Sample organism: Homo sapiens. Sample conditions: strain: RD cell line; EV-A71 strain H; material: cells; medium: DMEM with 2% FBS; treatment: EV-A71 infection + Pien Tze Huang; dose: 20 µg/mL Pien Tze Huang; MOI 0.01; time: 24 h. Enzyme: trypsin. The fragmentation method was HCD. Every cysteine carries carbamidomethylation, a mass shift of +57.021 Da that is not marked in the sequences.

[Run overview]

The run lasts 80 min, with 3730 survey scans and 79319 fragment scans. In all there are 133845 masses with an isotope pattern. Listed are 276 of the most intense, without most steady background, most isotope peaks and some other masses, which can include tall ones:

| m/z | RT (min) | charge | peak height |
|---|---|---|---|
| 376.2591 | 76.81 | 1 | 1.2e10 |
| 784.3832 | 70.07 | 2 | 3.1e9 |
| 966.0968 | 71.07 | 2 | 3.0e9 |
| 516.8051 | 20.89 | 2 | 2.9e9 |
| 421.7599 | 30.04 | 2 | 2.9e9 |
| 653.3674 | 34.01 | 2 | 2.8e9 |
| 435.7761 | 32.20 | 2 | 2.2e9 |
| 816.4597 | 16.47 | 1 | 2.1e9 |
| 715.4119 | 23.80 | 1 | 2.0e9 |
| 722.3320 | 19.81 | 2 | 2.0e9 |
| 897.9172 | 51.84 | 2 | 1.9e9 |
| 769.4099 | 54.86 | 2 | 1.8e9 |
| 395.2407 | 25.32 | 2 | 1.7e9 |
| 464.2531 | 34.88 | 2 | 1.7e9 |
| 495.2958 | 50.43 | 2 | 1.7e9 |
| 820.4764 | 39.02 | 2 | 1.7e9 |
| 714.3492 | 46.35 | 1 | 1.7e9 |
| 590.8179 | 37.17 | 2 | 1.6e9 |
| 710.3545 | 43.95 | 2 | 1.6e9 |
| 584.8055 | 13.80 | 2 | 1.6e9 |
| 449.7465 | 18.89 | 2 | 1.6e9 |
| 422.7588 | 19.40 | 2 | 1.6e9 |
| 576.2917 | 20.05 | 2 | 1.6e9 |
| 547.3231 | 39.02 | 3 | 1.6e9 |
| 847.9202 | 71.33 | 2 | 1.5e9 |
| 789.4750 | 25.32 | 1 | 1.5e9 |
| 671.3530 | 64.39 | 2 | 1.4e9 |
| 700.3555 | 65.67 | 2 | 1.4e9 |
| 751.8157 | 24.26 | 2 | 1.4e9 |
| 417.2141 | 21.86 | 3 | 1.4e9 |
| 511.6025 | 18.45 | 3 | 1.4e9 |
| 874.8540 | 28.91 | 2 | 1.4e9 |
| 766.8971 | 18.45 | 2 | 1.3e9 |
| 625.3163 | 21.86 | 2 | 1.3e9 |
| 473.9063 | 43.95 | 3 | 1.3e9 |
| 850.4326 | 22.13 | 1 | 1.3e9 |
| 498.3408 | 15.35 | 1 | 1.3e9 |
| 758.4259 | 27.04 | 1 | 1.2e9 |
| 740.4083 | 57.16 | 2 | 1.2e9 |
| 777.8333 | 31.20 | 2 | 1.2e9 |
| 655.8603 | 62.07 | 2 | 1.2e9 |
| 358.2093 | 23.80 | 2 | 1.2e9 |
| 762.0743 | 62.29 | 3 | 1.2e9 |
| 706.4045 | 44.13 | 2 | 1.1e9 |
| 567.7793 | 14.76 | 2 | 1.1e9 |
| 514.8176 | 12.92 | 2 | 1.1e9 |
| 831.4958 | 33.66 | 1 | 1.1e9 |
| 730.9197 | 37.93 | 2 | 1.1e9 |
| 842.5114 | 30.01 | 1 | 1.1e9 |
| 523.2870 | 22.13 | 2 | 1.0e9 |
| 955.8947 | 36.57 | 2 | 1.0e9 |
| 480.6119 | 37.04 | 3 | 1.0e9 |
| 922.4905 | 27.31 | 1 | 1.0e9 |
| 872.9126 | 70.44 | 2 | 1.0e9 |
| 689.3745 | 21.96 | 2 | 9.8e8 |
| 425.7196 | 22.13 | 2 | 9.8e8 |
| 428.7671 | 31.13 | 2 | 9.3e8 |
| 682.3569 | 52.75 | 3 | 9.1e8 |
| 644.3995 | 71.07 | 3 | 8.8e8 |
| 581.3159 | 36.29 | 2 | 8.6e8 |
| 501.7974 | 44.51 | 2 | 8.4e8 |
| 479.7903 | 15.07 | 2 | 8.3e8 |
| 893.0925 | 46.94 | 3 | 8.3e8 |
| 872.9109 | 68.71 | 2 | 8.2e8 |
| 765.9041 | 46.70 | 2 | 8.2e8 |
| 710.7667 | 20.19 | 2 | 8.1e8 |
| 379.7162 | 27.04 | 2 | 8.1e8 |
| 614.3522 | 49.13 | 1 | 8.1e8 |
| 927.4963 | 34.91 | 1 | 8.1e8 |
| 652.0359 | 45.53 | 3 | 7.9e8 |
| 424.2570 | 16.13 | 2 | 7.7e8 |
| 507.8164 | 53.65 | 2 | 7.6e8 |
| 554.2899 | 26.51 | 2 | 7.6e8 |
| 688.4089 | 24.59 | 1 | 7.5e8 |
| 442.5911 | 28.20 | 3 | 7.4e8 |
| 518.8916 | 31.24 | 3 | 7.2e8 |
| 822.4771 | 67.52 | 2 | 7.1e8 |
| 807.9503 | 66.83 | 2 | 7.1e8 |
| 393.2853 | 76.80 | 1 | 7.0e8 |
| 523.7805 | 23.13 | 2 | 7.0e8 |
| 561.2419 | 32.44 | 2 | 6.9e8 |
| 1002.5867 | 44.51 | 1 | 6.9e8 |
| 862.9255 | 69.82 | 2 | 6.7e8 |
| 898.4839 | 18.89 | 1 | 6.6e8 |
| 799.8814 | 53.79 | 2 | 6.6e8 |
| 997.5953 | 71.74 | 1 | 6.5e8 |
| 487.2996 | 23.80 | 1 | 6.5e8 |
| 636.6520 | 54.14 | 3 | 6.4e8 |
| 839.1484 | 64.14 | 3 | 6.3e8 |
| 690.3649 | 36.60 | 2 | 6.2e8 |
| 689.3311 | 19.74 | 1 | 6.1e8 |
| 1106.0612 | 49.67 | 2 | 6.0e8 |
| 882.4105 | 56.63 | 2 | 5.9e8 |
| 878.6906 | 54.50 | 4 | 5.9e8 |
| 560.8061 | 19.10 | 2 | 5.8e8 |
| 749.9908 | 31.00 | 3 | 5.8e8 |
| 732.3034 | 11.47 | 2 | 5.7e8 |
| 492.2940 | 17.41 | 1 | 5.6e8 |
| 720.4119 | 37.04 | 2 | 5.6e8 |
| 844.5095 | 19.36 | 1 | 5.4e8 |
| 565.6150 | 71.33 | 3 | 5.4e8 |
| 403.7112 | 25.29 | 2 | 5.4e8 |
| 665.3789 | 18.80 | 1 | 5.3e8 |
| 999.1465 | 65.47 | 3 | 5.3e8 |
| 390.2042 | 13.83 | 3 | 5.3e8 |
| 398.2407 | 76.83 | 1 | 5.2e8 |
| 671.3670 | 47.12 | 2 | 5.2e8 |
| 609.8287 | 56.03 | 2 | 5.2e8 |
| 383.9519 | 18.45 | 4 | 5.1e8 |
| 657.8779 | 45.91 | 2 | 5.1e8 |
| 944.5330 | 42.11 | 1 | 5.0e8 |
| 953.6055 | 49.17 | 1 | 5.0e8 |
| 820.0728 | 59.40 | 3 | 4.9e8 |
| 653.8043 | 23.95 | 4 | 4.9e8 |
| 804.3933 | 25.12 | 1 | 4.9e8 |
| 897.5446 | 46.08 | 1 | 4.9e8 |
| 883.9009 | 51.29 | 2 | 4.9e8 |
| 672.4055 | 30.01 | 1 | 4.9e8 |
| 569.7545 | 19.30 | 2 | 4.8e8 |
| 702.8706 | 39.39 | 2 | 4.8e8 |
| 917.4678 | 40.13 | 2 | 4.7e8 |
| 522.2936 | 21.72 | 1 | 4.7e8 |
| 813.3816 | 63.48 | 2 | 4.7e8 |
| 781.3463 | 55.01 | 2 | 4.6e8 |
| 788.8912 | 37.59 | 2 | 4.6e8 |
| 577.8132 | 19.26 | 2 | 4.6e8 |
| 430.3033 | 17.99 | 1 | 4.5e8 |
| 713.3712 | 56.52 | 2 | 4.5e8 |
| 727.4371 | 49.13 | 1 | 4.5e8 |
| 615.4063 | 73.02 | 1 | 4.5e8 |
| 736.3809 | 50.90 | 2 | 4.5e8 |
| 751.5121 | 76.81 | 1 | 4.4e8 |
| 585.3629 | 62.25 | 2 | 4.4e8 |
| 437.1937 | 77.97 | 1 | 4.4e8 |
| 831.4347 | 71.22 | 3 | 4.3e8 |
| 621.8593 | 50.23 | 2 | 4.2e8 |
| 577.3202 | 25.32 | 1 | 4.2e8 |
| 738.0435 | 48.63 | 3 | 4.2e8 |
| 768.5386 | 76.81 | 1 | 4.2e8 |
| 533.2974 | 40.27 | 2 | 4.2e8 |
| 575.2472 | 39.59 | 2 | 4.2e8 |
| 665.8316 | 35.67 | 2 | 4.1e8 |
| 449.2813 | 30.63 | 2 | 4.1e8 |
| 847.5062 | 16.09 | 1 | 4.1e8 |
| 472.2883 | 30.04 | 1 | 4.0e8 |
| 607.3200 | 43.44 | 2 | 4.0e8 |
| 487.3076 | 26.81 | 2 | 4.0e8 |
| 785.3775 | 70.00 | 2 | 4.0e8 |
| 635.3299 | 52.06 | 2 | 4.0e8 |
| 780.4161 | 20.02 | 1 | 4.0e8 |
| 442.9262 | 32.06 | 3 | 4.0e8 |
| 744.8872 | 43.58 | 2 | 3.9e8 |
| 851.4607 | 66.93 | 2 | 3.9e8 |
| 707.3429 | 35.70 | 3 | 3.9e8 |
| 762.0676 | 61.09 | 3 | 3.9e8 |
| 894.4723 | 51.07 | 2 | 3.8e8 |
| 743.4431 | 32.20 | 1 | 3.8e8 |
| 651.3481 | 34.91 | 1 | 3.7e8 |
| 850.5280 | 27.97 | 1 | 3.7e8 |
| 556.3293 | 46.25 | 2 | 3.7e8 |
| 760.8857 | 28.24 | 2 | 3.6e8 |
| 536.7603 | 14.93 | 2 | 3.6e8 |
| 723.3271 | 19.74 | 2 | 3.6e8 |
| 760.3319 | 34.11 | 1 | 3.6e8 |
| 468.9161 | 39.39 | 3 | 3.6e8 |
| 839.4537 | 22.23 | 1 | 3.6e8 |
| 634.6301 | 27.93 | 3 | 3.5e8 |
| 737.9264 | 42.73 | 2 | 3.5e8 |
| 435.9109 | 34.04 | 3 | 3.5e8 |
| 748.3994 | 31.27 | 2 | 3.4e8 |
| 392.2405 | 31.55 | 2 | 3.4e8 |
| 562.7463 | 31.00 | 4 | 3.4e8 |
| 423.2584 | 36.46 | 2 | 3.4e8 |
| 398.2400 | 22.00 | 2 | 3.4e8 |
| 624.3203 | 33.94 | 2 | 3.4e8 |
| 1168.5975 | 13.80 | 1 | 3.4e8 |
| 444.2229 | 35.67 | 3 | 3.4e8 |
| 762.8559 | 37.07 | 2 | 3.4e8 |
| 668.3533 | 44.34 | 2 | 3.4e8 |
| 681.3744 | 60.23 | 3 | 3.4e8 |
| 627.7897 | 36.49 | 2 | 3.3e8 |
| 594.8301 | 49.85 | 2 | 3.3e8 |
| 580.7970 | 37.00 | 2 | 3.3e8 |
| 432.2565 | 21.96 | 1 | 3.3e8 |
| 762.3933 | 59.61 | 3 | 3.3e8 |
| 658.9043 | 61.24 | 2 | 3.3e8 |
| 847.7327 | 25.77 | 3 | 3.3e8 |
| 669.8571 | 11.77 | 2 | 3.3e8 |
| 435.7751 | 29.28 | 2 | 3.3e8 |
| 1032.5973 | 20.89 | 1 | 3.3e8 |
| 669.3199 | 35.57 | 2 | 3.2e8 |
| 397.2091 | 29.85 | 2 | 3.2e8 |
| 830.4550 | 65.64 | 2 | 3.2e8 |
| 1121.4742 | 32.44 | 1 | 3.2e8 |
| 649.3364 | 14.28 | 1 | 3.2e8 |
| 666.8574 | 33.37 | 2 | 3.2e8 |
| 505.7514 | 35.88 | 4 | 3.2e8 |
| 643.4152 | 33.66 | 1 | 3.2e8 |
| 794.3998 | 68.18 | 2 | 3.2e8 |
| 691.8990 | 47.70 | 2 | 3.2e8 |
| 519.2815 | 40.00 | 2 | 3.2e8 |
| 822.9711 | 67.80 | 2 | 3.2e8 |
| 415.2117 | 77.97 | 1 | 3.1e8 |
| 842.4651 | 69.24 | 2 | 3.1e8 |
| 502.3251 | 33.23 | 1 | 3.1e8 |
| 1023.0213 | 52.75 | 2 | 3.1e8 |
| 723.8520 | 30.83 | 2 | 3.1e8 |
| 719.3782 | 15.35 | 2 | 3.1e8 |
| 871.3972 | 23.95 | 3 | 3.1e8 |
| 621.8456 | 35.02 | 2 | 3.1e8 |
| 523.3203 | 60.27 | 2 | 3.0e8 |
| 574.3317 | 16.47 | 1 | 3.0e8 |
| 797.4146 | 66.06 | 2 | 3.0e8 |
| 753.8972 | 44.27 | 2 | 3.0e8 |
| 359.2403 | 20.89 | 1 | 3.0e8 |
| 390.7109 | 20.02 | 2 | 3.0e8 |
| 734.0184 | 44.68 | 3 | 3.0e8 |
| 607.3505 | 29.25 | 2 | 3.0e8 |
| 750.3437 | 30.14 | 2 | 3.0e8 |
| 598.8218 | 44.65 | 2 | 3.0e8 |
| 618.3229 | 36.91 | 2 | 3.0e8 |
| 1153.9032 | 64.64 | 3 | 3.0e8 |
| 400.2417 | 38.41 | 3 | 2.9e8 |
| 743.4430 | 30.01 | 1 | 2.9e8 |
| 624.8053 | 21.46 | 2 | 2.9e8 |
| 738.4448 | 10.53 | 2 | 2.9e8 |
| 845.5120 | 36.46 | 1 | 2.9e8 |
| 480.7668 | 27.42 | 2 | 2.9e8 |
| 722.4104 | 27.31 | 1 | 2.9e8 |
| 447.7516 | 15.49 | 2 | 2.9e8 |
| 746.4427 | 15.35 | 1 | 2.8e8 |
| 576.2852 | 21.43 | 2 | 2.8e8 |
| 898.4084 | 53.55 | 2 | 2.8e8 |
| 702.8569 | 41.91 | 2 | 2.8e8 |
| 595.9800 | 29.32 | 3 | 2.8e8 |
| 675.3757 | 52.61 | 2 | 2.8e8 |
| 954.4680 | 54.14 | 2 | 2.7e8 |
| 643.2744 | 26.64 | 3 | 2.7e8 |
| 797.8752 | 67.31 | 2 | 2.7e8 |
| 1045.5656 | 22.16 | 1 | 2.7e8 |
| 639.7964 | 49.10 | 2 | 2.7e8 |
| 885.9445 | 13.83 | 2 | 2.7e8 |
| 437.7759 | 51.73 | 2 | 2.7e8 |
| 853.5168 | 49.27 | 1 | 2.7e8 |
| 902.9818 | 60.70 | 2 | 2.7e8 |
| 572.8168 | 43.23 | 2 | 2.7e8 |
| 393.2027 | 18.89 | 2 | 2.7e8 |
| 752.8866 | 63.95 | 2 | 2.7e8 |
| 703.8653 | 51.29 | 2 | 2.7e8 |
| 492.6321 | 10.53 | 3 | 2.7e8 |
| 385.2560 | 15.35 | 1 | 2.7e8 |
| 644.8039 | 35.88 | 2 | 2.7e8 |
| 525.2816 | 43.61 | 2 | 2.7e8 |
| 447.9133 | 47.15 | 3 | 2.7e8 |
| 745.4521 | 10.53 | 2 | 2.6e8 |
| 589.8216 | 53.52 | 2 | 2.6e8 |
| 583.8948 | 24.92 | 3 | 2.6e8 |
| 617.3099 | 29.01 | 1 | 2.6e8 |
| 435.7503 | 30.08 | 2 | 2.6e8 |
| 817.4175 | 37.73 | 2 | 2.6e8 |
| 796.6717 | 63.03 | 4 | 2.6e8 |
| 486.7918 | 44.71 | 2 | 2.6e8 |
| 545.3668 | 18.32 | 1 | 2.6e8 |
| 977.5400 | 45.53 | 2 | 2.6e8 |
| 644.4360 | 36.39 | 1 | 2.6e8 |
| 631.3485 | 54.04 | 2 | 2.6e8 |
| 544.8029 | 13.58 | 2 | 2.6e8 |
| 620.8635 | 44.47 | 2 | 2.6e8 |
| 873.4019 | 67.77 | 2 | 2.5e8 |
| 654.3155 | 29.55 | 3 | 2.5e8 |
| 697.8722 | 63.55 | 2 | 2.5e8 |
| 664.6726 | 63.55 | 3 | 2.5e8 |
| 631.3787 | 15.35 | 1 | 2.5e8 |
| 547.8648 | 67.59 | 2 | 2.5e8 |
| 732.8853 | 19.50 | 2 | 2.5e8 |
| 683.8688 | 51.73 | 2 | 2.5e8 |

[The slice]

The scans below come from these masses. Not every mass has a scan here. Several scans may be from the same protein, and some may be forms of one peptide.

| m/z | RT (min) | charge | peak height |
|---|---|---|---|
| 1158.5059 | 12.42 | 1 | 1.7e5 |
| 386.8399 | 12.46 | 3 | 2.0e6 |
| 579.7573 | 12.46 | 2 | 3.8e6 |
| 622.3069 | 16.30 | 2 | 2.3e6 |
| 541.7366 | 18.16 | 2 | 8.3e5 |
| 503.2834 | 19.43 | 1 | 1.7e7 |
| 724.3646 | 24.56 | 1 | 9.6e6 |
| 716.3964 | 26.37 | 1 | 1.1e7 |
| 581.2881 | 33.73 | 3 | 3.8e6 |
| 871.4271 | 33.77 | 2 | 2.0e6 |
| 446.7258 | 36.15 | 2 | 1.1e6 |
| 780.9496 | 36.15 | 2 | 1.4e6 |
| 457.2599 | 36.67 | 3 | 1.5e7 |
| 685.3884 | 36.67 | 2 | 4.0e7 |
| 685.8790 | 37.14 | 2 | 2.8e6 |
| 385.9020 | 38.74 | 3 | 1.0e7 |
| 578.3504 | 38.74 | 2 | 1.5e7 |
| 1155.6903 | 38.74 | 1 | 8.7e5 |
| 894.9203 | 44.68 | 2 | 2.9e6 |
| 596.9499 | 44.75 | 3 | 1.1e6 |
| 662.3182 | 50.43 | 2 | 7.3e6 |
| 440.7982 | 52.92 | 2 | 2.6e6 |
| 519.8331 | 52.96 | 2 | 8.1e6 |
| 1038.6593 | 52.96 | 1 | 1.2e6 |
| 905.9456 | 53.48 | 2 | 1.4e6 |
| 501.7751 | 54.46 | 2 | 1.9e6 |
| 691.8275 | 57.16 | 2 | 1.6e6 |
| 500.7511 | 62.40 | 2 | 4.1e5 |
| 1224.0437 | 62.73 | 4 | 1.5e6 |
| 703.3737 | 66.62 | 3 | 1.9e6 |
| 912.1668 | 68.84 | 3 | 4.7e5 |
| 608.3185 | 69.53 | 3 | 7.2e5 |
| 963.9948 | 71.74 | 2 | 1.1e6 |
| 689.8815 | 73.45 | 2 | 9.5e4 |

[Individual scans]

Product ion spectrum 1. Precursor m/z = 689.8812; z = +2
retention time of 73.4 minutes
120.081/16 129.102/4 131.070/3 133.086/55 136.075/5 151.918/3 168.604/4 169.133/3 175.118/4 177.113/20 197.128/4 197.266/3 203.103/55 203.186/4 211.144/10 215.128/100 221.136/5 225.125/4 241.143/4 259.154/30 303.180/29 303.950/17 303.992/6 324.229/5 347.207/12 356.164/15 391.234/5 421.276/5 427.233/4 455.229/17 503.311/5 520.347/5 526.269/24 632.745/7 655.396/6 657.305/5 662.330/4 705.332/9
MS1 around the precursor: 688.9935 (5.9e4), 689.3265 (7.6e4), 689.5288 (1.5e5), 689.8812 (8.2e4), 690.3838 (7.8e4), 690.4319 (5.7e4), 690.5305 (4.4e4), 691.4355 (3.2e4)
Top hit: (pyro)-QLMVAMPLLPVPS (confident, 99%)
Matched peaks: y2 (203.103), b2 (225.125), b3 (356.164), b4 (455.229), b5 (526.269), b6 (657.305), a2 (197.128), internal PLL (324.229), internal PLLPV (520.347)

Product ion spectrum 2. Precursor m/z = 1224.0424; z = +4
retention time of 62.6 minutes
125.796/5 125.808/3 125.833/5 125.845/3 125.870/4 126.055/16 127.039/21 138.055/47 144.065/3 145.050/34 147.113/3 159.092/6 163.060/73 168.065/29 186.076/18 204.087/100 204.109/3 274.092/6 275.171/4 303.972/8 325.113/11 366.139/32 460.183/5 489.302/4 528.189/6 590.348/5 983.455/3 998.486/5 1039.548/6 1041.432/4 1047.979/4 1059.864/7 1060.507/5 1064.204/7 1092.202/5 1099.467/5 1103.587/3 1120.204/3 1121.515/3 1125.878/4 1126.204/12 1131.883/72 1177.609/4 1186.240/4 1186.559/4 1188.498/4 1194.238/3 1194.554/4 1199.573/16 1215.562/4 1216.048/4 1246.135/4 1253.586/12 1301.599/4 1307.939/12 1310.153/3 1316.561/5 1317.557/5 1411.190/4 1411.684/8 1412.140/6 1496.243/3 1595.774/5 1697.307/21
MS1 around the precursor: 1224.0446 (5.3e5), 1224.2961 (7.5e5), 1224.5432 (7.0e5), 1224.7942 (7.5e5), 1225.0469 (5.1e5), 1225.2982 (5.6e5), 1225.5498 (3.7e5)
Top hit: DTWGLSDEHFQPRPEAVQFFN(HexNAc2Hex8)VTTLQK (fairly confident, 90%)
Matched peaks: y1 (147.113), y2 (275.171), y4 (489.302), y5 (590.348), b4 (460.183), b9 (1041.432), b10 (1188.498), b11 (1316.561), b17^2+ (983.455), b20^2+ (1194.554), ox HexNAc fragment (138.055), ox HexNAc fragment (144.065), ox HexNAc-2H2O (168.065), ox HexNAc-H2O (186.076), ox HexNAc (204.087), ox HexHexNAc (366.139), ox Hex2HexNAc (528.189), Y0^3+ (1064.204), Y1^3+ (1131.883), Y2^3+ (1199.573), Y3^3+ (1253.586), Y0^2+ (1595.774), Y1^2+ (1697.307), imm W (159.092), b11 iso1 (1317.557)

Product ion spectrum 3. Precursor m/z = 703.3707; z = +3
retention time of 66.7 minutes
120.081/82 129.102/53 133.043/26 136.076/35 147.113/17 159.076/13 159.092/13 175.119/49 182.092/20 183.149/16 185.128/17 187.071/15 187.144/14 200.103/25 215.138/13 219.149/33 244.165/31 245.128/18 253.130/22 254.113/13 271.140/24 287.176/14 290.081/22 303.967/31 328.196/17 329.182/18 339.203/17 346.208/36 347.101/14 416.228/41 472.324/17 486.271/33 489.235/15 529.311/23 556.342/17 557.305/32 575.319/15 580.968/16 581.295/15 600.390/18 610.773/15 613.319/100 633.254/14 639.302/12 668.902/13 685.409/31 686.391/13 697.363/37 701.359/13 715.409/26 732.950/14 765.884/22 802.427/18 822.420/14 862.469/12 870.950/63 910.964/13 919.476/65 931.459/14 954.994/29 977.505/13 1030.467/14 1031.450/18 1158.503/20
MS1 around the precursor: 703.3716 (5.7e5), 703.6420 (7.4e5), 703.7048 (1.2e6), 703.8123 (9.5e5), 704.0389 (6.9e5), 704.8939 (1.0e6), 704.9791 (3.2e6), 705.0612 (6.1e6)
Top hit: QAAPPIELDAVWEDIRER (fairly confident, 90%)
Matched peaks: y1 (175.119), y4^2+ (287.176), y11^2+ (701.359), y12^2+ (765.884), y13^2+ (822.420), y14^2+ (870.950), y15^2+ (919.476), y15^3+ (613.319), y16^2+ (954.994), b2 (200.103), b3 (271.140), y15-NH3^2+ (910.964), b2-H2O (182.092), b3-H2O (253.130), b3-NH3 (254.113), p-H2O^3+ (697.363), imm W (159.092)

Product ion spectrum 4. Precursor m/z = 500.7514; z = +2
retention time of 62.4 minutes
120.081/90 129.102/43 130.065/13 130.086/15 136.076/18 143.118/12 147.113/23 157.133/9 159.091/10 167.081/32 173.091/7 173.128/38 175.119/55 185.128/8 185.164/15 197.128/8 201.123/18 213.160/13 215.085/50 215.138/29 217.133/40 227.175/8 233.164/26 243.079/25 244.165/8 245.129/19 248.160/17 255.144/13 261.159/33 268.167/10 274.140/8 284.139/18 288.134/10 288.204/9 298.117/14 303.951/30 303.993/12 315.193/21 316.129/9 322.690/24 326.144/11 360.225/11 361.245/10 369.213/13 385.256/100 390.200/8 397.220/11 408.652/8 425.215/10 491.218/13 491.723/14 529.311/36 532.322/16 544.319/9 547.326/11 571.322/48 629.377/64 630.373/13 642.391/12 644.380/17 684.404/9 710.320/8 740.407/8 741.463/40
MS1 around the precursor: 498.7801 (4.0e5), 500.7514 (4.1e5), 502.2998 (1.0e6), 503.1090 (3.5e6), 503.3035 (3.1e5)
Top hit: (pyro)-QMEPFPLR (confident, 99%)
Matched peaks: y1 (175.119), y2 (288.204), y3 (385.256), y4 (532.322), y5 (629.377), y5^2+ (315.193), b2 (243.079), y6-H2O (740.407), a2 (215.085), imm F (120.081)

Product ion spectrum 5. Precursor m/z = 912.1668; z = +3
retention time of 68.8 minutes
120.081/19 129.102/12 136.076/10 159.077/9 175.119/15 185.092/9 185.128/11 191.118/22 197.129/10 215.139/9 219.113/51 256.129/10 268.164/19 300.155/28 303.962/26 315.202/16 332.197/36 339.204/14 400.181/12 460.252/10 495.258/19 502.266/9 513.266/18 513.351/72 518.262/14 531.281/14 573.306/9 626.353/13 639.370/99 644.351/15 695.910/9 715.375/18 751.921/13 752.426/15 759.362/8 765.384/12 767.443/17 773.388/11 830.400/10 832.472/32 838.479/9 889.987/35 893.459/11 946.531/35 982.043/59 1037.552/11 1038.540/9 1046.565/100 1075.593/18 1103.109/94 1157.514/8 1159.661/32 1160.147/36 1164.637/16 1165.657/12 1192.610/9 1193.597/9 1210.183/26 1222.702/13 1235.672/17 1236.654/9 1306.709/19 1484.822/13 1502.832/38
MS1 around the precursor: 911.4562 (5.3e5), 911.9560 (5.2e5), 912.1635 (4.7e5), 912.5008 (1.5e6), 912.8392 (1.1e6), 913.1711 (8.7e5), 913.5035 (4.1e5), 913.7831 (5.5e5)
Top hit: AFLADPSAFVAAAPVAAAT(-h2o)TAAPAAAAAPAK (doubtful, 20%); else AFLADPSAFVAAAPVAAATT(-h2o)AAPAAAAAPAK (doubtful, 20%)
Matched peaks under the best match: y3 (315.202), y9 (767.443), y10 (838.479), y14 (1164.637), y15 (1235.672), y16 (1306.709), y18 (1502.832), y18^2+ (751.921), b2 (219.113), b3 (332.197), b5 (518.262), b8 (773.388), y1-H2O (129.102), y13-H2O (1075.593), y18-H2O (1484.822), a2 (191.118), internal PSA (256.129), internal APV (268.164), internal LAD (300.155), internal AAPV (339.204), internal PSAFV (502.266), internal PSAFVA (573.306), imm F (120.081), y18^2+ iso1 (752.426)

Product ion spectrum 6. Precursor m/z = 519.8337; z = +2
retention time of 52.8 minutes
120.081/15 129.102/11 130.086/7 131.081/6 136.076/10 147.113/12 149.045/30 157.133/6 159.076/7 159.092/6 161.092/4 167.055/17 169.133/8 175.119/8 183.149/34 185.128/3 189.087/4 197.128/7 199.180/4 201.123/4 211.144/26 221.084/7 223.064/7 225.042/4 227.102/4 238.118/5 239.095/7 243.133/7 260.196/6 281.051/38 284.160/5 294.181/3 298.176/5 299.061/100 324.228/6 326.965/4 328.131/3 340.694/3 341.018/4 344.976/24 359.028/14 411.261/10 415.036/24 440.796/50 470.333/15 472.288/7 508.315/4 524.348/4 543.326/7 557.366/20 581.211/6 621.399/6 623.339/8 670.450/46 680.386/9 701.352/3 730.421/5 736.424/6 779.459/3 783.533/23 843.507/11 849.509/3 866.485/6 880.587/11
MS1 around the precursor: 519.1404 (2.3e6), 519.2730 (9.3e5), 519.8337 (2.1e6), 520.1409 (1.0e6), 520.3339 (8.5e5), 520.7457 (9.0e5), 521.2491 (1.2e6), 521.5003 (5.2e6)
Top hit: GTPLISPLIK (confident, 99%)
Matched peaks: y1 (147.113), y2 (260.196), y4 (470.333), y5 (557.366), y6 (670.450), y7 (783.533), y8 (880.587), y8^2+ (440.796), b2 (159.076), b8 (779.459), y1-H2O (129.102), y1-NH3 (130.086), b3-H2O (238.118), a2 (131.081), internal ISP (298.176), internal PLI (324.228), internal PLIS (411.261), internal PLISP (508.315), internal PLISPL (621.399)
Looks chimeric with: IADFGWSVHAPSLR [z=3] - y1 (175.119), b2 (185.128), y4 (472.288), y5 (543.326), y6 (680.386), y8 (866.485)

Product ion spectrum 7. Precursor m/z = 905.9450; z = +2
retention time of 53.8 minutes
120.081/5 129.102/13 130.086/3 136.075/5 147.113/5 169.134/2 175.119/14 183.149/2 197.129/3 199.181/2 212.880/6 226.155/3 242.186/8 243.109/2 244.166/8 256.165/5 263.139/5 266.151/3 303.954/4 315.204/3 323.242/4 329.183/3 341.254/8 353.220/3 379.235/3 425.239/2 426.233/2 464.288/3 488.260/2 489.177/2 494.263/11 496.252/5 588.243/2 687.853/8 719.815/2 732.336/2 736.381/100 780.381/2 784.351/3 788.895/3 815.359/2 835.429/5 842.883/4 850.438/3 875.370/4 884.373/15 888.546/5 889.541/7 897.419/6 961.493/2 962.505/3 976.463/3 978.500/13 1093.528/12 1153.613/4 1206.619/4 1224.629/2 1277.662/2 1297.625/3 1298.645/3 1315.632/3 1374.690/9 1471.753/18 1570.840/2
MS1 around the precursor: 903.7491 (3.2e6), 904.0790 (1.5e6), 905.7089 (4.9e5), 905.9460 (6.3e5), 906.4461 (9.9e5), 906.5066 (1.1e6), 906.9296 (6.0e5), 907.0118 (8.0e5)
Top hit: SFPRDELMPLESAYR (fairly confident, 90%)
Matched peaks: y1 (175.119), y4 (496.252), y7 (835.429), y13^2+ (788.895), b4 (488.260), b6 (732.336), b8 (976.463), b11 (1315.632), y13-NH3^2+ (780.381), b11-H2O (1297.625), p-NH3^2+ (897.419), imm F (120.081), imm Y (136.075)

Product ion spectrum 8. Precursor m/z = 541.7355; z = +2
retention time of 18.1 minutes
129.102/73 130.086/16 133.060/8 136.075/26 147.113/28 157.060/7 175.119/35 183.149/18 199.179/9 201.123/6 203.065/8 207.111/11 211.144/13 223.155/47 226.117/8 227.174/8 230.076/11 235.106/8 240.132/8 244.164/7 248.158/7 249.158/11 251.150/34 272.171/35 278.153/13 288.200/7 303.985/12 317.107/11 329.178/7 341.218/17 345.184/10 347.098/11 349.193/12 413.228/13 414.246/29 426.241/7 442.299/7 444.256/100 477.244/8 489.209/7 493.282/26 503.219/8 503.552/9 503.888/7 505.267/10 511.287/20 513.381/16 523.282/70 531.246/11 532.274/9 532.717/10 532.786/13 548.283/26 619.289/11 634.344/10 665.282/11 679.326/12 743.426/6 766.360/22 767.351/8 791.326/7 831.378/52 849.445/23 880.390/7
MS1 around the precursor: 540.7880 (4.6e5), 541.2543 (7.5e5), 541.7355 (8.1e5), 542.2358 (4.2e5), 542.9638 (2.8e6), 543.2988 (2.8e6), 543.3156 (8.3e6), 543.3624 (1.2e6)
Top hit: SN(deam)NSMAQAMK (confident, 98%)
Matched peaks: y1 (147.113), y2 (278.153), y3 (349.193), y4 (477.244), y5 (548.283), y6 (679.326), y7 (766.360), y8 (880.390), b2 (203.065), b3 (317.107), y1-H2O (129.102), y1-NH3 (130.086), y9-H2O^2+ (489.209)

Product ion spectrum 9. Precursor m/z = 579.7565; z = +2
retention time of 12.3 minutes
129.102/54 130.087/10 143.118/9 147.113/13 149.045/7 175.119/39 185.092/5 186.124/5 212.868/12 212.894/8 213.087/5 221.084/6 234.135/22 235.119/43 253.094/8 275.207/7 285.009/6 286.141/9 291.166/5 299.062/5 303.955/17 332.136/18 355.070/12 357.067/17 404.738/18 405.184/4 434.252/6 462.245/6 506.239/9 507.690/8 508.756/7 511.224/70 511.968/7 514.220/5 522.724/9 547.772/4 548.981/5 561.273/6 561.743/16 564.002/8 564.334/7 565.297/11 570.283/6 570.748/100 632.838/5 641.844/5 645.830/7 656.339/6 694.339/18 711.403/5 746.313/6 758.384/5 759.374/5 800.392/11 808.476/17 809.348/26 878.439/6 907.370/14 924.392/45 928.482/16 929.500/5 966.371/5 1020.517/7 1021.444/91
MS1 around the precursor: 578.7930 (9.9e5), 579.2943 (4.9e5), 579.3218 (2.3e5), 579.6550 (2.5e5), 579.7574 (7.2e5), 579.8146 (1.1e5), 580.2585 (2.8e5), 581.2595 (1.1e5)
Top hit: HPDDEMMKR (confident, 99%)
Matched peaks: y1 (175.119), y3 (434.252), y4 (565.297), y5 (694.339), y6^2+ (405.184), y7 (924.392), y8 (1021.444), y8^2+ (511.224), b2 (235.119), y7-NH3 (907.370), b3-H2O (332.136), b8-H2O (966.371), p-H2O^2+ (570.748), internal PD-CO (185.092), internal PD (213.087)

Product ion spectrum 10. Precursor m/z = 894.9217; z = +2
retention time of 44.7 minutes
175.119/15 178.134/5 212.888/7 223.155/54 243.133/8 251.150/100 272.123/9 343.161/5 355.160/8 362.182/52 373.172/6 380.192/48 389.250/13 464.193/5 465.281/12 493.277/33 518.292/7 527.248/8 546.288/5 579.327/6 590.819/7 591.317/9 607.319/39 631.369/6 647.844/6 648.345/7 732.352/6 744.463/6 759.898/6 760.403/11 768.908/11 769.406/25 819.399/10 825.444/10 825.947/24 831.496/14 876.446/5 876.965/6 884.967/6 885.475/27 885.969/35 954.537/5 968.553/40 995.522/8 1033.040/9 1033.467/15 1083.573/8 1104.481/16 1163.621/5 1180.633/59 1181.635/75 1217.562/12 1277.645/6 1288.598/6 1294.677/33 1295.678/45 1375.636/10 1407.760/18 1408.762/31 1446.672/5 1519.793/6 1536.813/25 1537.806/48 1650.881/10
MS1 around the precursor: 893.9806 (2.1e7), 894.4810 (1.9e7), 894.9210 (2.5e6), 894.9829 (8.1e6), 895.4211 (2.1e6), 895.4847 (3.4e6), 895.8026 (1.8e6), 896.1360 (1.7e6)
Top hit: AEAAASALADADADLEER (fairly confident, 90%)
Matched peaks: y1 (175.119), y4 (546.288), y6 (732.352), y10 (1104.481), y11 (1217.562), y12 (1288.598), y13 (1375.636), y14 (1446.672), b3 (272.123), b4 (343.161)
Looks chimeric with: HLEINPDHSIIETLR [z=2] - b2 (251.150), b3 (380.192), y3 (389.250), b4 (493.277), y4 (518.292), b5 (607.319), y6 (744.463), b7 (819.399), y7 (831.496), y8 (968.553), y9 (1083.573), y10 (1180.633), y11 (1294.677), y12 (1407.760)

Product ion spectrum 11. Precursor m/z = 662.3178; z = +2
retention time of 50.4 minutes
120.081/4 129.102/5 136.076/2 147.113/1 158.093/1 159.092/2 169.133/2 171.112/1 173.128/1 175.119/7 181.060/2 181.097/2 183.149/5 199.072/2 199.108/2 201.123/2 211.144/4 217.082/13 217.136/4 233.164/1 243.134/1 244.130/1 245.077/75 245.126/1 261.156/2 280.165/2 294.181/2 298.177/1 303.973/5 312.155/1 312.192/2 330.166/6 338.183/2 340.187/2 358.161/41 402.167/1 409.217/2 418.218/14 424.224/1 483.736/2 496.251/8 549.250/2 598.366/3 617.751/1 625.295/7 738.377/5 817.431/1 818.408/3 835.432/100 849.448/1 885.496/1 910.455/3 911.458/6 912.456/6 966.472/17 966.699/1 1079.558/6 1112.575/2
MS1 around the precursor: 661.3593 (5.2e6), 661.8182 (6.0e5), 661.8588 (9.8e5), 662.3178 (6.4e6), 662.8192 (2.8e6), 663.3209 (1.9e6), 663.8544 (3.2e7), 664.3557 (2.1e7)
Against scan 7, the neutral mass is about 487.25 Da lighter. The peaks in common include scan 7's y1, y4 and y7. Shifted by that mass: scan 7's b6 to 245.077 (b2 here).
Top hit: DELMPLESAYR (confident, 99%)
Matched peaks: y1 (175.119), y2 (338.183), y3 (409.217), y4 (496.251), y5 (625.295), y6 (738.377), y7 (835.432), y7^2+ (418.218), y8 (966.472), y8^2+ (483.736), y9 (1079.558), b2 (245.077), b3 (358.161), y1-NH3 (158.093), y7-NH3 (818.408), a2 (217.082), a3 (330.166), internal PL-CO (183.149), internal PL (211.144), internal EL (243.134), internal PLE (340.187), imm Y (136.076)

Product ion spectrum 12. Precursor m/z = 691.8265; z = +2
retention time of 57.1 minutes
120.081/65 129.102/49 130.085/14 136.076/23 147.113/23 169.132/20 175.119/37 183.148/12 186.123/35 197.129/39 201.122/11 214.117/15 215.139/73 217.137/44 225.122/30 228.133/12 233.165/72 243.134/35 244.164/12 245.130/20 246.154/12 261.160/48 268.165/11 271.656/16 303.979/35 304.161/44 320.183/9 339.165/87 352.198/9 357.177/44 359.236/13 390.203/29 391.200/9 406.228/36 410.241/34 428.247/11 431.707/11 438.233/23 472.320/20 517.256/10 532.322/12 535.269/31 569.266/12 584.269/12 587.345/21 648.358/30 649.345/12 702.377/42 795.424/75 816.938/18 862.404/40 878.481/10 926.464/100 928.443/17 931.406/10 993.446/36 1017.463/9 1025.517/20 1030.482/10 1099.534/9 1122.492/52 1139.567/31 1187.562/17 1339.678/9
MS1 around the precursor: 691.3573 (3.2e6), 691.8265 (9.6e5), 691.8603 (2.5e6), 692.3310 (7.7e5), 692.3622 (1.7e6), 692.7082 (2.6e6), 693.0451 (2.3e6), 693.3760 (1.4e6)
Top hit: FLEMCN(deam)DLLAR (confident, 99%)
Matched peaks: y1 (175.119), y2 (246.154), y3 (359.236), y4 (472.320), y5 (587.345), y6 (702.377), y7 (862.404), y7^2+ (431.707), y8 (993.446), y9 (1122.492), b2 (261.160), b3 (390.203), a2 (233.165), imm F (120.081)

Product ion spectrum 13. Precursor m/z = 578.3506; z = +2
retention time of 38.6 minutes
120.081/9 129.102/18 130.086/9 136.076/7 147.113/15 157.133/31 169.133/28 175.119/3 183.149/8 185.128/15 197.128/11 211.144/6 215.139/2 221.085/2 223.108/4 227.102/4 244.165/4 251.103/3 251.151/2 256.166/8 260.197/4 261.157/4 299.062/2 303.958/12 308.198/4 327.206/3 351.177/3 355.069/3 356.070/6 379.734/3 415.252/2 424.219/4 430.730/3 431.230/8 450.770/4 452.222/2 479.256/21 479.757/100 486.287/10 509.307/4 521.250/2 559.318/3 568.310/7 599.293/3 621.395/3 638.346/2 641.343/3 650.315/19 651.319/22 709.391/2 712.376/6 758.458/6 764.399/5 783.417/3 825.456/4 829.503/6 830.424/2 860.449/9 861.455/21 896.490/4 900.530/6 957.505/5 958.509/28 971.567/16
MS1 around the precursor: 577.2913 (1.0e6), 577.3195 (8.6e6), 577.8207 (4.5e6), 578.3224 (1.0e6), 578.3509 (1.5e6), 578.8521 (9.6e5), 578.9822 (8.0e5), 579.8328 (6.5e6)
Top hit: AIAAAHTFLLK (confident, 99%)
Matched peaks: y1 (147.113), y2 (260.197), y5 (621.395), y6 (758.458), y6^2+ (379.734), y7 (829.503), y7^2+ (415.252), y8 (900.530), y8^2+ (450.770), y9 (971.567), y9^2+ (486.287), b2 (185.128), b3 (256.166), b4 (327.206), b8 (783.417), b9 (896.490), y1-H2O (129.102), y1-NH3 (130.086), a2 (157.133), internal AAAH (351.177), imm F (120.081)

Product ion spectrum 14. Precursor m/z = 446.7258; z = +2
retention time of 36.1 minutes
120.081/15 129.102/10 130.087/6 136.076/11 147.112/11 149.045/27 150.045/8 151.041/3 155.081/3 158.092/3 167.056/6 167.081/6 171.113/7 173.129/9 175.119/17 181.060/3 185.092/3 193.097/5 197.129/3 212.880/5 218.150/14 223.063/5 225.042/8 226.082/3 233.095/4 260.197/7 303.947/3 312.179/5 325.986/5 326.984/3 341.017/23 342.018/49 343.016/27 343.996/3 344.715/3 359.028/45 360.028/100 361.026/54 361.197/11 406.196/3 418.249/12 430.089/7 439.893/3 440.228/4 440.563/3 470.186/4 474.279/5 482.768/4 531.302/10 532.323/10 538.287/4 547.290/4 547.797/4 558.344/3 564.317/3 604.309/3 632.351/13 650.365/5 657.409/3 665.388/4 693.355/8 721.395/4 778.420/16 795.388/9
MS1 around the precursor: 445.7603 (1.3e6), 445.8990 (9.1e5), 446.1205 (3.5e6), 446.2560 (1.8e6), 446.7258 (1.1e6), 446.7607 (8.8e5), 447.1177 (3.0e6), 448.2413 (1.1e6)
Top hit: PGAEDYIK (leaning, 80%); else EMTGIWR (doubtful, 10%)
Matched peaks under the best match: y1 (147.112), y2 (260.197), y4 (538.287), y7 (795.388), b2 (155.081), b5 (470.186), y1-H2O (129.102), y1-NH3 (130.087), imm Y (136.076)

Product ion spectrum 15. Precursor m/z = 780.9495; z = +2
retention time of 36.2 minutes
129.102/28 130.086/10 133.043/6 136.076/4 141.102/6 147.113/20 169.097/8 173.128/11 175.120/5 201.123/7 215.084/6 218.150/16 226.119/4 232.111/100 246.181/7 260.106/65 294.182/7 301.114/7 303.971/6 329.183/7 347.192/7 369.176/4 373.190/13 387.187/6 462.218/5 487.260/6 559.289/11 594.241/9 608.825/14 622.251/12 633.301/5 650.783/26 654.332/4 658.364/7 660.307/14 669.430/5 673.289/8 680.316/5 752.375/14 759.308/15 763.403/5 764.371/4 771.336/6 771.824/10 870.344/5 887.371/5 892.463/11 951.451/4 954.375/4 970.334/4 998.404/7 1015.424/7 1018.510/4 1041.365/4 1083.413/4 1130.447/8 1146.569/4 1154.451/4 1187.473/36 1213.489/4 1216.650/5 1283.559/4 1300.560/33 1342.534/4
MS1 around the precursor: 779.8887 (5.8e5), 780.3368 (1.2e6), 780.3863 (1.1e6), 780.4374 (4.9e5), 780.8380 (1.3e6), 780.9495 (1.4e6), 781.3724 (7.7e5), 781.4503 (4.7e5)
Top hit: HRDGDVVLPAGVVVK (fairly confident, 90%)
Matched peaks: y1 (147.113), y2 (246.181), y7 (669.430), b6 (680.316), b8 (892.463), b11^2+ (559.289), b12 (1216.650), b12^2+ (608.825), b13^2+ (658.364), y1-H2O (129.102), y1-NH3 (130.086)

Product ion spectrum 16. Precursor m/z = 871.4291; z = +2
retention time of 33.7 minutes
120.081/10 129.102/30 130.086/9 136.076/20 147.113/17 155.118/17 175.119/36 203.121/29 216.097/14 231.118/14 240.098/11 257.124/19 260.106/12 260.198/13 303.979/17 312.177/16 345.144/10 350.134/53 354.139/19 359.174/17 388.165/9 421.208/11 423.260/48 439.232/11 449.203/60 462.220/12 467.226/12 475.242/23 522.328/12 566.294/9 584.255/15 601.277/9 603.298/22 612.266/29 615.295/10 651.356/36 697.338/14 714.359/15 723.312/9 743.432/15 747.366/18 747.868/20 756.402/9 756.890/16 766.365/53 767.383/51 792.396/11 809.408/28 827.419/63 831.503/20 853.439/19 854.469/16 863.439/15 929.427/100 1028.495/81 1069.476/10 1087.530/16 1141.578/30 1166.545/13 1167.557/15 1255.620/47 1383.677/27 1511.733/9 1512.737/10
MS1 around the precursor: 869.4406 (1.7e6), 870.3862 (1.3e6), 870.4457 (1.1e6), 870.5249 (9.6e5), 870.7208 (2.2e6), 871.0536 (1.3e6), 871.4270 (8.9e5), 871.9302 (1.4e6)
Top hit: VMQQNLVYYQYHR (confident, 99%)
Matched peaks: y1 (175.119), y2 (312.177), y3 (475.242), y4 (603.298), y5 (766.365), y6 (929.427), y7 (1028.495), y8 (1141.578), y9 (1255.620), y10 (1383.677), y11 (1511.733), b2 (231.118), b3 (359.174), b5 (601.277), b6 (714.359), y11-NH3^2+ (747.868), b5-NH3 (584.255), b6-NH3 (697.338), a2 (203.121), internal QQ (257.124), internal MQ (260.106), internal MQQ (388.165), imm Y (136.076), y11 iso1 (1512.737)

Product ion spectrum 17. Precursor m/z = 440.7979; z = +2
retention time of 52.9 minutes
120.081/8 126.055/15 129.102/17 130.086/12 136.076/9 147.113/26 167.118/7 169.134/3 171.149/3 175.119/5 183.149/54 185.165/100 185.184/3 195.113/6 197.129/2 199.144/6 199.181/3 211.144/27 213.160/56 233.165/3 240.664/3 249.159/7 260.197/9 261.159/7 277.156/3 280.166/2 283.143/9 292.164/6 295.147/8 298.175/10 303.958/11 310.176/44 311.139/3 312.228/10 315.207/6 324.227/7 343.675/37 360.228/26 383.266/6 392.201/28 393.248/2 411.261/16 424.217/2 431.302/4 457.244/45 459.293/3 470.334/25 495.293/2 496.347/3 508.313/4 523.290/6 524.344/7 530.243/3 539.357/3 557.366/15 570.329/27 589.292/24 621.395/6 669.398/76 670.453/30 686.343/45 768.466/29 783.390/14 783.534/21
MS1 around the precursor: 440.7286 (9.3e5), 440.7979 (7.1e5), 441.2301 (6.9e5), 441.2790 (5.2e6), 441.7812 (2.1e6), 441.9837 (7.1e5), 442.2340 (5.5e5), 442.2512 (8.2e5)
Compared with scan 6, this peptide measures about 158.07 Da lighter. Shared peaks include scan 6's y1, y2, y4, y5, y6 and y7. Shifted by that mass: scan 6's b8 to 621.395 (b6 here).
Top hit: PLISPLIK (confident, 99%)
Matched peaks: y1 (147.113), y2 (260.197), y4 (470.334), y5 (557.366), y6 (670.453), y7 (783.534), b2 (211.144), b3 (324.227), b4 (411.261), b5 (508.313), b6 (621.395), y1-H2O (129.102), y1-NH3 (130.086), y5-H2O (539.357), y7-H2O^2+ (383.266), b4-H2O (393.248), a2 (183.149), internal ISP-H2O (280.166), internal ISP (298.175)

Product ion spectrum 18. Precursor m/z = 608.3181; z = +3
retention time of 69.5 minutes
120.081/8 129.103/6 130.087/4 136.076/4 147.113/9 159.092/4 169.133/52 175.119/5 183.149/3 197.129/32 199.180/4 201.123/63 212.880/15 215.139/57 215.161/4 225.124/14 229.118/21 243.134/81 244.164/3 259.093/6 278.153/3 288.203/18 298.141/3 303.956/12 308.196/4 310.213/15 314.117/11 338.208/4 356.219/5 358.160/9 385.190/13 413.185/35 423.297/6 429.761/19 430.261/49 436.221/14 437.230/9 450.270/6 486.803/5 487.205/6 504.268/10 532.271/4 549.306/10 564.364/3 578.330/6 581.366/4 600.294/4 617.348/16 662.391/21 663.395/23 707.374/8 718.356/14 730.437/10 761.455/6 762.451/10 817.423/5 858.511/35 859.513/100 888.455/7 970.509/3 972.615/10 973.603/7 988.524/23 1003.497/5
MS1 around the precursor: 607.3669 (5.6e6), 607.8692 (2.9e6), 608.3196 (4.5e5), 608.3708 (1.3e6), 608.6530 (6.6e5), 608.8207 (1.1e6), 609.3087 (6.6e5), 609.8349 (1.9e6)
Top hit: QAAPPIELDAVWEDIR (fairly confident, 90%)
Matched peaks: y1 (175.119), y2 (288.203), y4 (532.271), y5 (718.356), y6 (817.423), y7 (888.455), y8 (1003.497), b6 (578.330), b7 (707.374), y7-NH3^2+ (436.221), imm W (159.092)
Looks chimeric with: ELLPVLISAMK [z=2] - y1 (147.113), b2 (243.134), y2 (278.153), b3 (356.219), y5 (549.306), y6 (662.391), y7 (761.455), y8 (858.511)

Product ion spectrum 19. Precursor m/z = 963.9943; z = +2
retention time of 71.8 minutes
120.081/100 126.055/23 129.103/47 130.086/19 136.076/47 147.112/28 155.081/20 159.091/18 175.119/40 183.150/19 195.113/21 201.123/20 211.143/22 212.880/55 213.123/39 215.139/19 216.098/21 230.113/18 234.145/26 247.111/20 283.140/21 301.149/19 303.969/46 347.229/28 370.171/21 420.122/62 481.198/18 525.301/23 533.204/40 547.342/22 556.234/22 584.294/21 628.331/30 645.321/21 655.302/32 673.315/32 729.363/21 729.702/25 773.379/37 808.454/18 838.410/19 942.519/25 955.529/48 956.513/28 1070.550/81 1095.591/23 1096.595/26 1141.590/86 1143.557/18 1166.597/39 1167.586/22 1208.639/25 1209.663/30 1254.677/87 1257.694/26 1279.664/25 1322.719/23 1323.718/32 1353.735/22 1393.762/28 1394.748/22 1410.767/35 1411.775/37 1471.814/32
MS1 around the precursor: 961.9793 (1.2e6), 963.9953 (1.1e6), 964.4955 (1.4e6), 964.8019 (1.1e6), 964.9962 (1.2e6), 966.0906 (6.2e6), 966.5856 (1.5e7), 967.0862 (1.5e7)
Top hit: AGATSEGVLAN(deam)FFNSLLSK (fairly confident, 95%)
Matched peaks: y1 (147.112), y2 (234.145), y3 (347.229), y5 (547.342), y7 (808.454), y8 (955.529), y9 (1070.550), y10 (1141.590), y11 (1254.677), y12 (1353.735), y13 (1410.767), b4 (301.149), b8 (673.315), y1-H2O (129.103), y1-NH3 (130.086), b4-H2O (283.140), b5-H2O (370.171), b7-H2O (556.234), b8-H2O (655.302), a8 (645.321), internal GAT (230.113), imm F (120.081), y13 iso1 (1411.775)

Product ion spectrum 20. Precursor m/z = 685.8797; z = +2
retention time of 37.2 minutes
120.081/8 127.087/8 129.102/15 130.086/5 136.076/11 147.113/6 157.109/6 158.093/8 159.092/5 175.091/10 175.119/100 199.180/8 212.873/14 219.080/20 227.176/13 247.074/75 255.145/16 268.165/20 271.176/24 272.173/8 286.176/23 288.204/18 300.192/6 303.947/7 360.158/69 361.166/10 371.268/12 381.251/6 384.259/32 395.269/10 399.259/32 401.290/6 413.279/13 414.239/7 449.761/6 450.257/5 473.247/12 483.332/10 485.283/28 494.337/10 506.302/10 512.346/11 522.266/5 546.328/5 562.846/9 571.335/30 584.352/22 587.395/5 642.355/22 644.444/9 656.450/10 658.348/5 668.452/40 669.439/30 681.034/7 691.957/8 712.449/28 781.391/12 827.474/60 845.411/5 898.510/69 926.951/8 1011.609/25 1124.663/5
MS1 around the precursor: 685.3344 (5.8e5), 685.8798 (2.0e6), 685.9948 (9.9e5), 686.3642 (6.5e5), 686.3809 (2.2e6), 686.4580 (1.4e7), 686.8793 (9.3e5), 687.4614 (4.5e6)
Top hit: DMLLAN(deam)KVPAAAR (confident, 99%)
Matched peaks: y1 (175.119), y5 (485.283), y6 (584.352), y7 (712.449), y8 (827.474), y8^2+ (414.239), y9 (898.510), y9^2+ (449.761), y10 (1011.609), y10^2+ (506.302), y11 (1124.663), y11^2+ (562.846), b2 (247.074), b3 (360.158), b4 (473.247), y1-H2O (157.109), y1-NH3 (158.093), a2 (219.080), internal LL-CO (199.180), internal LL (227.176), internal VPA (268.165)

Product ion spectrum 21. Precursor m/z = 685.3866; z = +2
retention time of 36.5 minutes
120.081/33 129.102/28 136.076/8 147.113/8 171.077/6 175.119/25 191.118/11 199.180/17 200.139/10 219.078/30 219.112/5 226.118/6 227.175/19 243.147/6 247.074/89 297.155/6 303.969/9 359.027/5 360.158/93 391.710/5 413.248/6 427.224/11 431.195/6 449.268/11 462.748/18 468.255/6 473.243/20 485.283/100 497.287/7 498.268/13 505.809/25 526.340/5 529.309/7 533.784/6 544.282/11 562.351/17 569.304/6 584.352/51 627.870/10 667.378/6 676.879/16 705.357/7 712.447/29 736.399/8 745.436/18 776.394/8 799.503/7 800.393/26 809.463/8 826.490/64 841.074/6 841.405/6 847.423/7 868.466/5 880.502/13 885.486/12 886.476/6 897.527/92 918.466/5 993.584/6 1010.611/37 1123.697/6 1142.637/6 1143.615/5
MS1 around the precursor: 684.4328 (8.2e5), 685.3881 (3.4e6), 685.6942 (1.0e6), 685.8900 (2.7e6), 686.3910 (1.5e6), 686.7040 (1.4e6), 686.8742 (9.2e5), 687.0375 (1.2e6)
Against scan 20, this peptide measures about 0.99 Da lighter. The peaks in common include that scan's b2, b3, b4, y1, y5, y6 and y7. Moved by the same mass, divided by the ion's charge: that scan's y8 to 826.490, y9 to 897.527, y9^2+ to 449.268, y10 to 1010.611, y10^2+ to 505.809.
Top hit: DMLLANKVPAAAR (confident, 99%)
Matched peaks: y1 (175.119), y5 (485.283), y6 (584.352), y7 (712.447), y8 (826.490), y9 (897.527), y9^2+ (449.268), y10 (1010.611), y10^2+ (505.809), y11 (1123.697), y11^2+ (562.351), y12^2+ (627.870), b2 (247.074), b3 (360.158), b4 (473.243), b5 (544.282), b8 (885.486), y5-NH3 (468.255), y8-NH3 (809.463), y9-NH3 (880.502), y10-NH3 (993.584), b8-NH3 (868.466), a2 (219.078), internal LL-CO (199.180), internal LL (227.175), internal NK (243.147), internal ANKV (413.248)
Looks chimeric with: LAQQQAAAAAAAAAAASQQGSAK [z=3] - y1 (147.113), b5 (569.304), y7 (705.357), y8 (776.394), y9 (847.423), y10 (918.466)

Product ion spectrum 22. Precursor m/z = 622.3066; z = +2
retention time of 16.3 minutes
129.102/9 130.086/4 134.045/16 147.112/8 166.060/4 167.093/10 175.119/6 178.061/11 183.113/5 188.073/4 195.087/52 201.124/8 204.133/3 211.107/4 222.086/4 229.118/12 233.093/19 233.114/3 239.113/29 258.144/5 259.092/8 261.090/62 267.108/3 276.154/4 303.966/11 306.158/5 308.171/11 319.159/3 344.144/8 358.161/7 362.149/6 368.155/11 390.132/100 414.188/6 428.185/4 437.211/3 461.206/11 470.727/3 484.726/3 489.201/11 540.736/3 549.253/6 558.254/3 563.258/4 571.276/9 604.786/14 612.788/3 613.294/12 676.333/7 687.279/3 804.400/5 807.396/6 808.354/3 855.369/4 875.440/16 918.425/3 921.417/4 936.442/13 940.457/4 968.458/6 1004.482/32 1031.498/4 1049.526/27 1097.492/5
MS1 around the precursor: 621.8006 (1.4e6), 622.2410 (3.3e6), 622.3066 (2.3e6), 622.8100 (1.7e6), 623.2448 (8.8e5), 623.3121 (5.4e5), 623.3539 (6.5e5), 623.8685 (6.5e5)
Top hit: not identified

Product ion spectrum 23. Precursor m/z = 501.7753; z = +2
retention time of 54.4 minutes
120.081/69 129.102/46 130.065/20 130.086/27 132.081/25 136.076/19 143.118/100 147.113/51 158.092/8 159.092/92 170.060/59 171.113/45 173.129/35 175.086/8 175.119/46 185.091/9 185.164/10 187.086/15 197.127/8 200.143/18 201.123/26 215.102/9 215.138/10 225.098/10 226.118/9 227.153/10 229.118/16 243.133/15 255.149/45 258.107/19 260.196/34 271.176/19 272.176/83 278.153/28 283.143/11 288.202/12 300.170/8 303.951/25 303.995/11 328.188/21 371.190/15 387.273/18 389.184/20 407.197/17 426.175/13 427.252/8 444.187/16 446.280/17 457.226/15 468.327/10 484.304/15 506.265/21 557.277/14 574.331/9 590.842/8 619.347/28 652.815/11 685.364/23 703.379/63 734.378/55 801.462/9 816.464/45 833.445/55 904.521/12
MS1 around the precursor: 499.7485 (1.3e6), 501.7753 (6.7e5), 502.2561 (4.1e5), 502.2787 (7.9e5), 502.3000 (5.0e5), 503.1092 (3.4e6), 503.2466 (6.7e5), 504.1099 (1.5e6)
Top hit: WIEQWIK (confident, 99%)
Matched peaks: y1 (147.113), y2 (260.196), y3 (446.280), y4 (574.331), y5 (703.379), y6 (816.464), b2 (300.170), b4 (557.277), y1-H2O (129.102), y1-NH3 (130.086), y5-H2O (685.364), a2 (272.176), internal IEQ (371.190), internal EQW-H2O (426.175), internal EQW (444.187), imm W (159.092)

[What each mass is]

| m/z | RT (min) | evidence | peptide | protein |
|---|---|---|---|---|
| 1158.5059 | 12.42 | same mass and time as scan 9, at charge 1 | HPDDEMMKR | CRTAP |
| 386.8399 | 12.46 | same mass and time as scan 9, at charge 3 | HPDDEMMKR | CRTAP |
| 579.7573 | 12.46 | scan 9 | HPDDEMMKR | CRTAP |
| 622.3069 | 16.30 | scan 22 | unlabelled | - |
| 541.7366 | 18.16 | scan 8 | SN(deam)NSMAQAMK | CHMP2A |
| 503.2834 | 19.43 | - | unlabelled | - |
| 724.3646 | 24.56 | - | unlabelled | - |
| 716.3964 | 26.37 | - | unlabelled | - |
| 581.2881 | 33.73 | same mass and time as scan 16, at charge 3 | VMQQNLVYYQYHR | CRTAP |
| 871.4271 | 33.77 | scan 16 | VMQQNLVYYQYHR | CRTAP |
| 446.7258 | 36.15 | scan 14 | PGAEDYIK (uncertain) | CRTAP, if the peptide is right |
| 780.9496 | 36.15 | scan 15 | HRDGDVVLPAGVVVK | SNIP1 |
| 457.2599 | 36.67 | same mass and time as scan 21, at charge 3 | DMLLANKVPAAAR | RPLP0 (or a close relative) |
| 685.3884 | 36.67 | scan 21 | DMLLANKVPAAAR | RPLP0 (or a close relative) |
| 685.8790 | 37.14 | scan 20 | DMLLAN(deam)KVPAAAR | RPLP0 (or a close relative) |
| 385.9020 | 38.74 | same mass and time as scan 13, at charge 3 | AIAAAHTFLLK | CRTAP |
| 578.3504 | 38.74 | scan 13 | AIAAAHTFLLK | CRTAP |
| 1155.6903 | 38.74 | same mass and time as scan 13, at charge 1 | AIAAAHTFLLK | CRTAP |
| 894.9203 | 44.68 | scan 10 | AEAAASALADADADLEER | CHMP2A |
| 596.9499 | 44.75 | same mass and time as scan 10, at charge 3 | AEAAASALADADADLEER | CHMP2A |
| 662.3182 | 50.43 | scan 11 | DELMPLESAYR | CRTAP |
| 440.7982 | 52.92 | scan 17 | PLISPLIK | FASN |
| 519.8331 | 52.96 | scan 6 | GTPLISPLIK | FASN |
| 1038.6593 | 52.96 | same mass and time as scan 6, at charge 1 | GTPLISPLIK | FASN |
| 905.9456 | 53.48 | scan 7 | SFPRDELMPLESAYR | CRTAP |
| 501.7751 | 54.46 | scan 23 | WIEQWIK | AK6 |
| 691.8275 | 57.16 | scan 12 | FLEMCN(deam)DLLAR | HSPA4 |
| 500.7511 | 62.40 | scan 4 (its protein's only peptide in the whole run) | (pyro)-QMEPFPLR | PDF (rests on one peptide) |
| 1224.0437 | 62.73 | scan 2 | DTWGLSDEHFQPRPEAVQFFN(HexNAc2Hex8)VTTLQK | CRTAP |
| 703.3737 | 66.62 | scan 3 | QAAPPIELDAVWEDIRER | PRPF40A |
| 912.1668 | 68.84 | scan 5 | AFLADPSAFVAAAPVAAAT(-h2o)TAAPAAAAAPAK (only a guess) | RPLP0, if the peptide is right |
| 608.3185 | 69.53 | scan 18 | QAAPPIELDAVWEDIR | PRPF40A |
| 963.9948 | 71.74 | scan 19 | AGATSEGVLAN(deam)FFNSLLSK | DYNC1LI1 |
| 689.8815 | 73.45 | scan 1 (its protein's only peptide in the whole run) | (pyro)-QLMVAMPLLPVPS | PIH1D1 (rests on one peptide) |

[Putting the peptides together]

- Scans 2, 7, 9, 11, 13 and 16: 6 peptides of Cartilage-associated protein (CRTAP, O75718). These scans cover residues 35-49, 164-183 and 330-369 of its 401 residues. Scan 14 may belong here too.
- Scans 3 and 18: 2 peptides of Pre-mRNA-processing factor 40 homolog A (PRPF40A, O75400). These scans cover residues 756-773 of its 957 residues.
- Scans 6 and 17: 2 peptides of Fatty acid synthase (FASN, P49327). These scans cover residues 826-835 of its 2511 residues.
- Scans 8 and 10: 2 peptides of Charged multivesicular body protein 2a (CHMP2A, O43633). These scans cover residues 95-104 and 198-215 of its 222 residues.